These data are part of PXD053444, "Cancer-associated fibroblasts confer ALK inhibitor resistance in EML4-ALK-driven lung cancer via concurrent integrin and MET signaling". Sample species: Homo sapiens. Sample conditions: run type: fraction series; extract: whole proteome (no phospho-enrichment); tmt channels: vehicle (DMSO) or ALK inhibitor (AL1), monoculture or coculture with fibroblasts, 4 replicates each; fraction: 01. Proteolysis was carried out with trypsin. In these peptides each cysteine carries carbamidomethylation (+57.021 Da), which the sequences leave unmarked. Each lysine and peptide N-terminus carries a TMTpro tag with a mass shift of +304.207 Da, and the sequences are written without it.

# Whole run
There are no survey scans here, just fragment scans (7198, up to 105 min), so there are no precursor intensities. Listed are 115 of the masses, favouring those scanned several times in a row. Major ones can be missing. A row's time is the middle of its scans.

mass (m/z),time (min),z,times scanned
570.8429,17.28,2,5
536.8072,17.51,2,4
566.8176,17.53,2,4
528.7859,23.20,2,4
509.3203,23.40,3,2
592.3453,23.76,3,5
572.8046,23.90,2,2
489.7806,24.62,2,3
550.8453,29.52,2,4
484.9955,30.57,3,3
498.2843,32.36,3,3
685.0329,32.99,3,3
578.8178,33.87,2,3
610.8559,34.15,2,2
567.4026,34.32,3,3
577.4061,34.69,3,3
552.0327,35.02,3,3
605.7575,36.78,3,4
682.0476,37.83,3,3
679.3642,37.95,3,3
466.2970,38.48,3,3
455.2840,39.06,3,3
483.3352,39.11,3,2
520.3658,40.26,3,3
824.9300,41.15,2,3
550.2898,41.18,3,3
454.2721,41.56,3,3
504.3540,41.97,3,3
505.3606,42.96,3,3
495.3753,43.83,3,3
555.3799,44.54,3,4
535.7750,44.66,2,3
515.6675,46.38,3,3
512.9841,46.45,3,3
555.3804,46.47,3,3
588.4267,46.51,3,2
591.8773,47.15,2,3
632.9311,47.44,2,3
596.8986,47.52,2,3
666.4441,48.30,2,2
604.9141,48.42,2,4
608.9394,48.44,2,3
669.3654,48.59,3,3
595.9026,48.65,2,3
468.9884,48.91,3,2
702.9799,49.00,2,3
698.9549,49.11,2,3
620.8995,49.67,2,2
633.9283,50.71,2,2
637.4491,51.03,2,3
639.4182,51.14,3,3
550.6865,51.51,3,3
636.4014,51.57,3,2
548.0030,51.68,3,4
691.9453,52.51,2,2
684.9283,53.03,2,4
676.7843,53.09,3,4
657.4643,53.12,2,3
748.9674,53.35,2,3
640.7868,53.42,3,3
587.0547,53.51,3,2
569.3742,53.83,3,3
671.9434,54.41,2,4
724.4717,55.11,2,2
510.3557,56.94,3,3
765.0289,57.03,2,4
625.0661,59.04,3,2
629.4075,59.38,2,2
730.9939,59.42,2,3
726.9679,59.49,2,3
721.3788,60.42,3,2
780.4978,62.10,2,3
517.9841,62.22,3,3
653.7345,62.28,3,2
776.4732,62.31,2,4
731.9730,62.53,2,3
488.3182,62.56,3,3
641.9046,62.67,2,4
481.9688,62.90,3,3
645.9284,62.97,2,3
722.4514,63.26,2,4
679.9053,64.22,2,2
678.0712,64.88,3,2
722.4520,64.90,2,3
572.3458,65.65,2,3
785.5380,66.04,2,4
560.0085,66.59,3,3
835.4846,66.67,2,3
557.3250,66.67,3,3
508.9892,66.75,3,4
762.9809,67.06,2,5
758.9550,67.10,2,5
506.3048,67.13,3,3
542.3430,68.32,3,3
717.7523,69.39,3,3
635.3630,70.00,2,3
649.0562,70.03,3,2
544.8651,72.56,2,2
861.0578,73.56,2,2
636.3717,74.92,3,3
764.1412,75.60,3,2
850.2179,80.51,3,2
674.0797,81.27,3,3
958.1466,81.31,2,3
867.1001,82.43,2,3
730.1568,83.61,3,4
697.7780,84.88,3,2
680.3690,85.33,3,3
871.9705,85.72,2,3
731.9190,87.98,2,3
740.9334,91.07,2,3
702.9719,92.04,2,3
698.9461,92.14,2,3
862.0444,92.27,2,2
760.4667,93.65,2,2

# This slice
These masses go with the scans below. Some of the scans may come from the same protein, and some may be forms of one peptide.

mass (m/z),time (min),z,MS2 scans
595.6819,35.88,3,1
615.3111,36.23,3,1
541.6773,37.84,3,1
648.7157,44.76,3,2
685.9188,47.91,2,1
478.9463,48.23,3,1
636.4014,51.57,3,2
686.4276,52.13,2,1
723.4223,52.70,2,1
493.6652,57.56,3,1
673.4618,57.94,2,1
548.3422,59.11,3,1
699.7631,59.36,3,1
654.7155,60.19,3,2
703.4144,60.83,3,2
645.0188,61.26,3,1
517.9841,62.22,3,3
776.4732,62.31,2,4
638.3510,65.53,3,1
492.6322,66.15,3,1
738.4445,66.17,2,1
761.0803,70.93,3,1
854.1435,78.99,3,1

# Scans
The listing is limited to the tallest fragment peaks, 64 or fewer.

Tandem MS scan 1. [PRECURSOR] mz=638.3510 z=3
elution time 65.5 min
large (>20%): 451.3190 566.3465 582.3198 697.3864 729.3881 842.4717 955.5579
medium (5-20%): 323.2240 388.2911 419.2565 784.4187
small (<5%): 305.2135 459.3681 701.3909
Identified fragments: 451.3190 -> y1 +K | 566.3465 -> y2 +D | 697.3864 -> y3 +M | 784.4187 -> y4 +S | 419.2565 -> b1 +N | 582.3198 -> b2 +Y | 729.3881 -> b3 +F | 842.4717 -> b4 +L | 955.5579 -> b5 +L | 701.3909 -> a3 | 305.2135 -> cleaved tag
Suggested sequence: NYFLLSSSMDK, 99%
From: WD repeat-containing protein 44 (WDR44, Q5JSH3)

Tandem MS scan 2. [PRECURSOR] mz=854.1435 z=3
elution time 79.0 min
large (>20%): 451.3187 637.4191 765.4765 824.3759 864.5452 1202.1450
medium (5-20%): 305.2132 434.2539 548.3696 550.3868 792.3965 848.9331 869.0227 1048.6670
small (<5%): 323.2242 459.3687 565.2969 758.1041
Identified fragments: 451.3187 -> y1 +K | 550.3868 -> y2 +V | 637.4191 -> y3 +S | 765.4765 -> y4 +Q | 864.5452 -> y5 +V | 1048.6670 -> y7 +AI | 434.2539 -> b1 +E | 565.2969 -> b2 +M | 824.3759 -> b5 +SGD | 305.2132 -> cleaved tag
Suggested sequence: EMSGDVRDAFVAIVQSVK at M+1, 99%
From: Annexin A6 (ANXA6, P08133)

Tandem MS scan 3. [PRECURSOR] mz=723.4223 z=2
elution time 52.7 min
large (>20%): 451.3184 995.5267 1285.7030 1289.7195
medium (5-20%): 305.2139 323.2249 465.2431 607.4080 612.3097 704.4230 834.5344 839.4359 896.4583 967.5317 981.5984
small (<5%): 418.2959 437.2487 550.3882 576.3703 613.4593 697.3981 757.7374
Identified fragments: 451.3184 -> y1 +K | 550.3882 -> y2 +V | 607.4080 -> y3 +G | 834.5344 -> y5 +LN | 981.5984 -> y6 +F | 465.2431 -> b1 +C | 612.3097 -> b2 +F | 839.4359 -> b4 +LN | 896.4583 -> b5 +G | 995.5267 -> b6 +V | 704.4230 -> y4-NH3 | 437.2487 -> a1 | 697.3981 -> a3 | 967.5317 -> a6 | 305.2139 -> cleaved tag
Suggested sequence: CFLNGVK, 99%
From: H(+)/Cl(-) exchange transporter 7 (CLCN7, P51798)

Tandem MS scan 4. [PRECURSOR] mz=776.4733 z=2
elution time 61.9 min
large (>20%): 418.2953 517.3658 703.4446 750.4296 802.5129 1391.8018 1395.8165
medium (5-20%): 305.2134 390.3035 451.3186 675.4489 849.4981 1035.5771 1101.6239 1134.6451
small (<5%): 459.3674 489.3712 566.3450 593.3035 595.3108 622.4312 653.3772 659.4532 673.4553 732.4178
Identified fragments: 451.3186 -> y1 +K | 566.3450 -> y2 +D | 653.3772 -> y3 +S | 750.4296 -> y4 +P | 849.4981 -> y5 +V | 1035.5771 -> y6 +W | 1134.6451 -> y7 +V | 418.2953 -> b1 +L | 517.3658 -> b2 +V | 703.4446 -> b3 +W | 802.5129 -> b4 +V | 1101.6239 -> b7 +PSD | 732.4178 -> y4-H2O | 390.3035 -> a1 | 489.3712 -> a2 | 675.4489 -> a3 | 305.2134 -> cleaved tag
Suggested sequence: LVWVPSDK, 99%
From: Myosin-9 (MYH9, P35579)

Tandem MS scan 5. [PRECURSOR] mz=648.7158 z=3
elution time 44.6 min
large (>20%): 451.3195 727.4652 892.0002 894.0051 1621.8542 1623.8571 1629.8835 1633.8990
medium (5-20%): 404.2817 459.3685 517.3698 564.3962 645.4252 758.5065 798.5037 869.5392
Identified fragments: 451.3195 -> y1 +K | 727.4652 -> y3 +YL | 798.5037 -> y4 +A | 869.5392 -> y5 +A | 404.2817 -> b1 +V | 517.3698 -> b2 +L | 645.4252 -> b3 +Q
Suggested sequence: VLQRNCAAYLK, 70% or VIQRNCAAYLK, 25%
From: Myosin-9 (MYH9, P35579) (or a close relative)

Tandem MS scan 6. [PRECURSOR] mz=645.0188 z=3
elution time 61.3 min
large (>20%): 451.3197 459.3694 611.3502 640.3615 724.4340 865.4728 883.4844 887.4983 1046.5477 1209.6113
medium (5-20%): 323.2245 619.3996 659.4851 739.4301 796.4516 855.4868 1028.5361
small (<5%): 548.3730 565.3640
Identified fragments: 451.3197 -> y1 +K | 611.3502 -> y2 +C | 724.4340 -> y3 +L | 887.4983 -> y4 +Y | 640.3615 -> b3 +TSF | 739.4301 -> b4 +V | 796.4516 -> b5 +G | 883.4844 -> b6 +S | 1046.5477 -> b7 +Y | 1209.6113 -> b8 +Y | 865.4728 -> b6-H2O | 1028.5361 -> b7-H2O | 855.4868 -> a6
Suggested sequence: TSFVGSYYLCK, 99%
From: Zinc finger CCCH domain-containing protein 7B (ZC3H7B, Q9UGR2)

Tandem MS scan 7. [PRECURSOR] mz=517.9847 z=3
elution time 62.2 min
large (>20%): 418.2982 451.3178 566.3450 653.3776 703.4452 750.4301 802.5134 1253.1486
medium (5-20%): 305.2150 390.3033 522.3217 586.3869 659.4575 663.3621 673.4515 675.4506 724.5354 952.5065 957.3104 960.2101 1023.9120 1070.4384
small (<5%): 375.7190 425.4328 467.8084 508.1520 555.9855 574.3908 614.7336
The same neutral mass as scan 4, in a different charge state and at about the same time. Shared peaks include scan 4's b1, b3, b4, y1, y2, y3 and y4.
Identified fragments: 451.3178 -> y1 +K | 566.3450 -> y2 +D | 653.3776 -> y3 +S | 750.4301 -> y4 +P | 375.7190 -> y4++ | 418.2982 -> b1 +L | 703.4452 -> b3 +VW | 802.5134 -> b4 +V | 390.3033 -> a1 | 675.4506 -> a3 | 305.2150 -> cleaved tag
Suggested sequence: LVWVPSDK, 99%
From: Myosin-9 (MYH9, P35579)

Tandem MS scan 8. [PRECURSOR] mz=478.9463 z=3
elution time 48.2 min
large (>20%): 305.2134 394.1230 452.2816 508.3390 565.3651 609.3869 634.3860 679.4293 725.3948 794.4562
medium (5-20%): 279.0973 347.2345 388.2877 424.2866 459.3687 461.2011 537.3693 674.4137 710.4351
Identified fragments: 508.3390 -> y2 +GK | 609.3869 -> y3 +T | 710.4351 -> y4 +T | 452.2816 -> b1 +F | 565.3651 -> b2 +I | 725.3948 -> b3 +C | 424.2866 -> a1 | 537.3693 -> a2 | 305.2134 -> cleaved tag
Suggested sequence: FICTTGK, 99%
From: Green fluorescent protein (GFP, P42212, Aequorea victoria)

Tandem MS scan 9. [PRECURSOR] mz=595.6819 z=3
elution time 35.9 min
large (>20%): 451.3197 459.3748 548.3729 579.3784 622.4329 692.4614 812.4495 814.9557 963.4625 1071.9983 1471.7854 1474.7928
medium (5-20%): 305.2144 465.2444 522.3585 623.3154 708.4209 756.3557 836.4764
Identified fragments: 451.3197 -> y1 +K | 522.3585 -> y2 +A | 579.3784 -> y3 +G | 692.4614 -> y4 +I | 465.2444 -> b1 +C | 623.3154 -> b3 +SA | 963.4625 -> b6-NH3 | 305.2144 -> cleaved tag
Suggested sequence: CSASNRIIGAK, 99%
From: Small ribosomal subunit protein eS21 (RPS21, P63220)

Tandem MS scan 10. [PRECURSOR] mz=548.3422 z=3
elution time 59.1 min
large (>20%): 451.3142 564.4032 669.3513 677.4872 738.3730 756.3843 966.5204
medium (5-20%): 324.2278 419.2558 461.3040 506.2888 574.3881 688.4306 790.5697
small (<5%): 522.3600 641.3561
Identified fragments: 451.3142 -> y1 +K | 564.4032 -> y2 +L | 677.4872 -> y3 +L | 790.5697 -> y4 +L | 419.2558 -> b1 +N | 506.2888 -> b2 +S | 669.3513 -> b3 +Y | 756.3843 -> b4 +S | 966.5204 -> b6 +PL | 738.3730 -> b4-H2O | 641.3561 -> a3 | 324.2278 -> internal-PLL
Suggested sequence: NSYSPLLLK, 90%
From: NPC intracellular cholesterol transporter 1 (NPC1, O15118)

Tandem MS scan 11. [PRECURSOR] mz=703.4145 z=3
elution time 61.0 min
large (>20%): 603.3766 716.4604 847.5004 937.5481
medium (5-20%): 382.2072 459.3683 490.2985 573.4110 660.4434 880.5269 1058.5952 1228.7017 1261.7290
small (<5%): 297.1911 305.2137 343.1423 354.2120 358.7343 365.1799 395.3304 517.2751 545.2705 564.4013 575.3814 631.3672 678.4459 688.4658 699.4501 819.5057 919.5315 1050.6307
Identified fragments: no assignments
Suggested sequence: no reliable match

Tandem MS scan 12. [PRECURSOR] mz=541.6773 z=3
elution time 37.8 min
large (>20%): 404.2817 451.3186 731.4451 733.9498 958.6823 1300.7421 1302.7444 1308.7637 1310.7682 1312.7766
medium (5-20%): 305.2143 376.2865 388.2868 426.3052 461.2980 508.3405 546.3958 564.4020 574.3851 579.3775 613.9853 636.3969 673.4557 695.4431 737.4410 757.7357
Identified fragments: 451.3186 -> y1 +K | 508.3405 -> y2 +G | 579.3775 -> y3 +A | 636.3969 -> y4 +G | 737.4410 -> y5 +T | 404.2817 -> b1 +V | 461.2980 -> b2 +G | 574.3851 -> b3 +I | 673.4557 -> b4 +V | 376.2865 -> a1 | 546.3958 -> a3 | 305.2143 -> cleaved tag
Suggested sequence: VGIVGRTGAGK, 99%
From: ATP-binding cassette sub-family C member 4 (ABCC4, O15439) (or a close relative)

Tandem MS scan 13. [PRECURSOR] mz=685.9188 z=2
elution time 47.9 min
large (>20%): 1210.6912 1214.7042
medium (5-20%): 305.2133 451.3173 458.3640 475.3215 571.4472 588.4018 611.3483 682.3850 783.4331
Identified fragments: 451.3173 -> y1 +K | 611.3483 -> y2 +C | 682.3850 -> y3 +A | 783.4331 -> y4 +T | 475.3215 -> b2 +GL | 588.4018 -> b3 +L | 305.2133 -> cleaved tag
Suggested sequence: GLLTACK, 99%
From: Probable bifunctional dTTP/UTP pyrophosphatase/methyltransferase protein (ASMTL, O95671)

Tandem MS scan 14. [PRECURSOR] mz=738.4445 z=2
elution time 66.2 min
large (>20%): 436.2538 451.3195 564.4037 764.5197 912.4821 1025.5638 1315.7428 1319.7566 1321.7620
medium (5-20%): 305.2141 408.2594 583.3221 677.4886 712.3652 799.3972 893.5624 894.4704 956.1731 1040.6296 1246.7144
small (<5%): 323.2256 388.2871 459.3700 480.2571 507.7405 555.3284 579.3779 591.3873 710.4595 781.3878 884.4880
Identified fragments: 451.3195 -> y1 +K | 564.4037 -> y2 +L | 677.4886 -> y3 +I | 764.5197 -> y4 +S | 893.5624 -> y5 +E | 1040.6296 -> y6 +F | 436.2538 -> b1 +M | 583.3221 -> b2 +F | 712.3652 -> b3 +E | 799.3972 -> b4 +S | 912.4821 -> b5 +I | 1025.5638 -> b6 +L | 781.3878 -> b4-H2O | 894.4704 -> b5-H2O | 408.2594 -> a1 | 555.3284 -> a2 | 884.4880 -> a5 | 305.2141 -> cleaved tag
Suggested sequence: MFESILK, 99%
From: ATP-binding cassette sub-family C member 4 (ABCC4, O15439)

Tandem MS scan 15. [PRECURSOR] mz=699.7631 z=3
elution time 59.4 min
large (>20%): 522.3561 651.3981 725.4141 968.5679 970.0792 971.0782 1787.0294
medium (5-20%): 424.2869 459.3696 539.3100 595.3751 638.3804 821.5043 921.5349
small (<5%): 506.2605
Identified fragments: 522.3561 -> y2 +AK | 651.3981 -> y3 +E | 821.5043 -> y5 +AV | 539.3100 -> b2 +FS | 638.3804 -> b3 +V | 725.4141 -> b4 +S | 921.5349 -> b6 +PV | 424.2869 -> a1
Suggested sequence: FSVSPVVRVAVEAK at M+1, 99%
From: Elongation factor 2 (EEF2, P13639)

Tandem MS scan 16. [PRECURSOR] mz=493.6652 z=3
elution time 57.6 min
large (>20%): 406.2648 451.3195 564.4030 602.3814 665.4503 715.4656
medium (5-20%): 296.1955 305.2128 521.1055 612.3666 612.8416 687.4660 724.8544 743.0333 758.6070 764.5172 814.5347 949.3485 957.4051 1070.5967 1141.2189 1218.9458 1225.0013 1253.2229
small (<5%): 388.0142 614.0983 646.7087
Identified fragments: 451.3195 -> y1 +K | 564.4030 -> y2 +L | 665.4503 -> y3 +T | 764.5172 -> y4 +V | 406.2648 -> b1 +T | 602.3814 -> b3 +PV | 715.4656 -> b4 +I | 814.5347 -> b5 +V | 687.4660 -> a4 | 305.2128 -> cleaved tag
Suggested sequence: TPVIVTLK, 99%
From: Hypoxia up-regulated protein 1 (HYOU1, Q9Y4L1)

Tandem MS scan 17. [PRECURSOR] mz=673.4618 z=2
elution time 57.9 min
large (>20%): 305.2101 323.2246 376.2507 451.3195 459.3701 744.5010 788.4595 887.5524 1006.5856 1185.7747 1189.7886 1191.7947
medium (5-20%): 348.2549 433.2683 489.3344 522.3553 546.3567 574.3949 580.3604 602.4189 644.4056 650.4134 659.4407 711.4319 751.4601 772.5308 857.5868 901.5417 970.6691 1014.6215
Identified fragments: 451.3195 -> y1 +K | 970.6691 -> y6 | 376.2507 -> b1 +A | 489.3344 -> b2 +L | 602.4189 -> b3 +L | 348.2549 -> a1
Suggested sequence: ALLVPPK, 50%
From: SH3 and PX domain-containing protein 2B (SH3PXD2B, A1X283), if the peptide is right

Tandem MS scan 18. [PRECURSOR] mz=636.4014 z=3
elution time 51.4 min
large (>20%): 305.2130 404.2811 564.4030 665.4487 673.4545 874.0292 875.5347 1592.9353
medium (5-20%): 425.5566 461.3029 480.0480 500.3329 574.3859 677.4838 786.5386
Identified fragments: 564.4030 -> y2 +IK | 665.4487 -> y3 +T | 404.2811 -> b1 +V | 461.3029 -> b2 +G | 574.3859 -> b3 +L | 673.4545 -> b4 +V | 786.5386 -> b5 +I | 500.3329 -> b7++ +GR | 305.2130 -> cleaved tag
Suggested sequence: VGLVIGRGGETIK, 99%
From: Far upstream element-binding protein 3 (FUBP3, Q96I24)

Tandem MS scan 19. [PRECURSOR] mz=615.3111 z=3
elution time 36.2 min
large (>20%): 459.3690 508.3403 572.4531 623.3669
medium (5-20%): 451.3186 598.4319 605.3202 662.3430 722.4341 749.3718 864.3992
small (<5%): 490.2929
Identified fragments: 451.3186 -> y1 +K | 508.3403 -> y2 +G | 623.3669 -> y3 +D | 722.4341 -> y4 +V | 490.2929 -> b3 +GAG | 605.3202 -> b4 +D | 662.3430 -> b5 +G | 749.3718 -> b6 +S | 864.3992 -> b7 +D
Suggested sequence: GAGDGSDEEVDGK, 99%
From: Myosin-9 (MYH9, P35579)

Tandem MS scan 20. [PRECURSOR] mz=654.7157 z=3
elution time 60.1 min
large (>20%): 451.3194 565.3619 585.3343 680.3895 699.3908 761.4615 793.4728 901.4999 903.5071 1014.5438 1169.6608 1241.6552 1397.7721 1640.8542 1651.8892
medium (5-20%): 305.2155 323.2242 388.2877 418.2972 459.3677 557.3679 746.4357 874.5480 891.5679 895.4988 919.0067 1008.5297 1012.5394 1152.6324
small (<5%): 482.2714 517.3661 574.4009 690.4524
Identified fragments: 451.3194 -> y1 +K | 565.3619 -> y2 +N | 680.3895 -> y3 +D | 793.4728 -> y4 +I | 418.2972 -> b1 +L | 574.4009 -> b2 +R | 891.5679 -> b5 +FGI | 1169.6608 -> b7 +YD | 585.3343 -> b7++ | 1397.7721 -> b9 +ID | 699.3908 -> b9++ | 557.3679 -> b2-NH3 | 761.4615 -> b4-NH3 | 874.5480 -> b5-NH3 | 1152.6324 -> b7-NH3 | 305.2155 -> cleaved tag
Suggested sequence: LRFGIYDIDNK, 99%
From: Copine-1 (CPNE1, Q99829)

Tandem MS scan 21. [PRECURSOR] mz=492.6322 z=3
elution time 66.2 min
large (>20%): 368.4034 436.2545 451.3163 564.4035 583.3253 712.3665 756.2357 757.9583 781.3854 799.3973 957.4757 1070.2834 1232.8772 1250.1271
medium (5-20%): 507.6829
The same neutral mass as scan 14, in a different charge state and at about the same time. Shared peaks include scan 14's b1, b2, b3, b4, y1 and y2.
Identified fragments: 451.3163 -> y1 +K | 564.4035 -> y2 +L | 436.2545 -> b1 +M | 583.3253 -> b2 +F | 712.3665 -> b3 +E | 799.3973 -> b4 +S | 781.3854 -> b4-H2O
Suggested sequence: MFESILK, 99%
From: ATP-binding cassette sub-family C member 4 (ABCC4, O15439)

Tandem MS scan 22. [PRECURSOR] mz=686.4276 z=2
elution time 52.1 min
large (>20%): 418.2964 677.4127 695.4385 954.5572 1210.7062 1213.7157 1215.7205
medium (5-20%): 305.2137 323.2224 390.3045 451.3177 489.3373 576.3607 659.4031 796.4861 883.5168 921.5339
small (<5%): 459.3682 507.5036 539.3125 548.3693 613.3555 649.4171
Identified fragments: 451.3177 -> y1 +K | 695.4385 -> y3 +PF | 796.4861 -> y4 +T | 883.5168 -> y5 +S | 954.5572 -> y6 +A | 418.2964 -> b1 +L | 489.3373 -> b2 +A | 576.3607 -> b3 +S | 677.4127 -> b4 +T | 921.5339 -> b6 +PF | 659.4031 -> b4-H2O | 390.3045 -> a1 | 548.3693 -> a3 | 649.4171 -> a4 | 305.2137 -> cleaved tag
Suggested sequence: LASTPFK, 99%
From: Lamina-associated polypeptide 2, isoform alpha (TMPO, P42166)

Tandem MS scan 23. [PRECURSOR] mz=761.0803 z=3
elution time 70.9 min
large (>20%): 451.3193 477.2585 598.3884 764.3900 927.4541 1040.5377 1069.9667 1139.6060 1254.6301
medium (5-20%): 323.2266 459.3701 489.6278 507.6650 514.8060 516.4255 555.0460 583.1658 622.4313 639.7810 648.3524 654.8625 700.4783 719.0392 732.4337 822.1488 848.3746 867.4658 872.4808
Identified fragments: 451.3193 -> y1 +K | 598.3884 -> y2 +F | 477.2585 -> b2 +GD | 764.3900 -> b4 +TW | 927.4541 -> b5 +Y | 1040.5377 -> b6 +L | 1139.6060 -> b7 +V | 1254.6301 -> b8 +D
Suggested sequence: GDTWYLVDSRWFK, 99%
From: Ubiquitin carboxyl-terminal hydrolase 15 (USP15, Q9Y4E8)

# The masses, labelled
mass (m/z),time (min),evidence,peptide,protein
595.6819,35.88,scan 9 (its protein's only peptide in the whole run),CSASNRIIGAK,RPS21 (rests on one peptide)
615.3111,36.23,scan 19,GAGDGSDEEVDGK,MYH9
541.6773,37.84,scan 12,VGIVGRTGAGK,ABCC4 (or a close relative)
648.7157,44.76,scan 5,VLQRNCAAYLK (I or L uncertain),MYH9 (or a close relative)
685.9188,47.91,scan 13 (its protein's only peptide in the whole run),GLLTACK,ASMTL (rests on one peptide)
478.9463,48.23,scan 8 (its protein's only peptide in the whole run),FICTTGK,GFP (rests on one peptide)
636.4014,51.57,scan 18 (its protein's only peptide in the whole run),VGLVIGRGGETIK,FUBP3 (rests on one peptide)
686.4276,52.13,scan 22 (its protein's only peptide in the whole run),LASTPFK,TMPO (rests on one peptide)
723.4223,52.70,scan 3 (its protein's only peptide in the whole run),CFLNGVK,CLCN7 (rests on one peptide)
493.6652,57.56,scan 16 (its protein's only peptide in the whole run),TPVIVTLK,HYOU1 (rests on one peptide)
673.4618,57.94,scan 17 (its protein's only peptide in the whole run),ALLVPPK (only a guess),"SH3PXD2B, if the peptide is right (rests on one peptide)"
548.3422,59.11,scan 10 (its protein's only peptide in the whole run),NSYSPLLLK,NPC1 (rests on one peptide)
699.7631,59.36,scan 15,FSVSPVVRVAVEAK at M+1,EEF2
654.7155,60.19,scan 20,LRFGIYDIDNK,CPNE1
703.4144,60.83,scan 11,no label,-
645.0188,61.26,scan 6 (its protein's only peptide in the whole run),TSFVGSYYLCK,ZC3H7B (rests on one peptide)
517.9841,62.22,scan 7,LVWVPSDK,MYH9
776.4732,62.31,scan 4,LVWVPSDK,MYH9
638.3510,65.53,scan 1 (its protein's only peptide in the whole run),NYFLLSSSMDK,WDR44 (rests on one peptide)
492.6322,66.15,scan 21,MFESILK,ABCC4
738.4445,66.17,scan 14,MFESILK,ABCC4
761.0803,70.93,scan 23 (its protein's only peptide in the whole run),GDTWYLVDSRWFK,USP15 (rests on one peptide)
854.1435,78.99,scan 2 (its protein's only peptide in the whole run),EMSGDVRDAFVAIVQSVK at M+1,ANXA6 (rests on one peptide)

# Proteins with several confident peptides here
- Scans 4, 5, 7 and 19: 3 peptides of Myosin-9 (MYH9, P35579). These scans cover residues 31-38, 811-821 and 1938-1950 of its 1960 residues. 1 of the peptides could also come from a close relative.
- Scans 12, 14 and 21: 2 peptides of ATP-binding cassette sub-family C member 4 (ABCC4, O15439). These scans cover residues 801-807 and 1071-1081 of its 1325 residues. 1 of the peptides could also come from a close relative.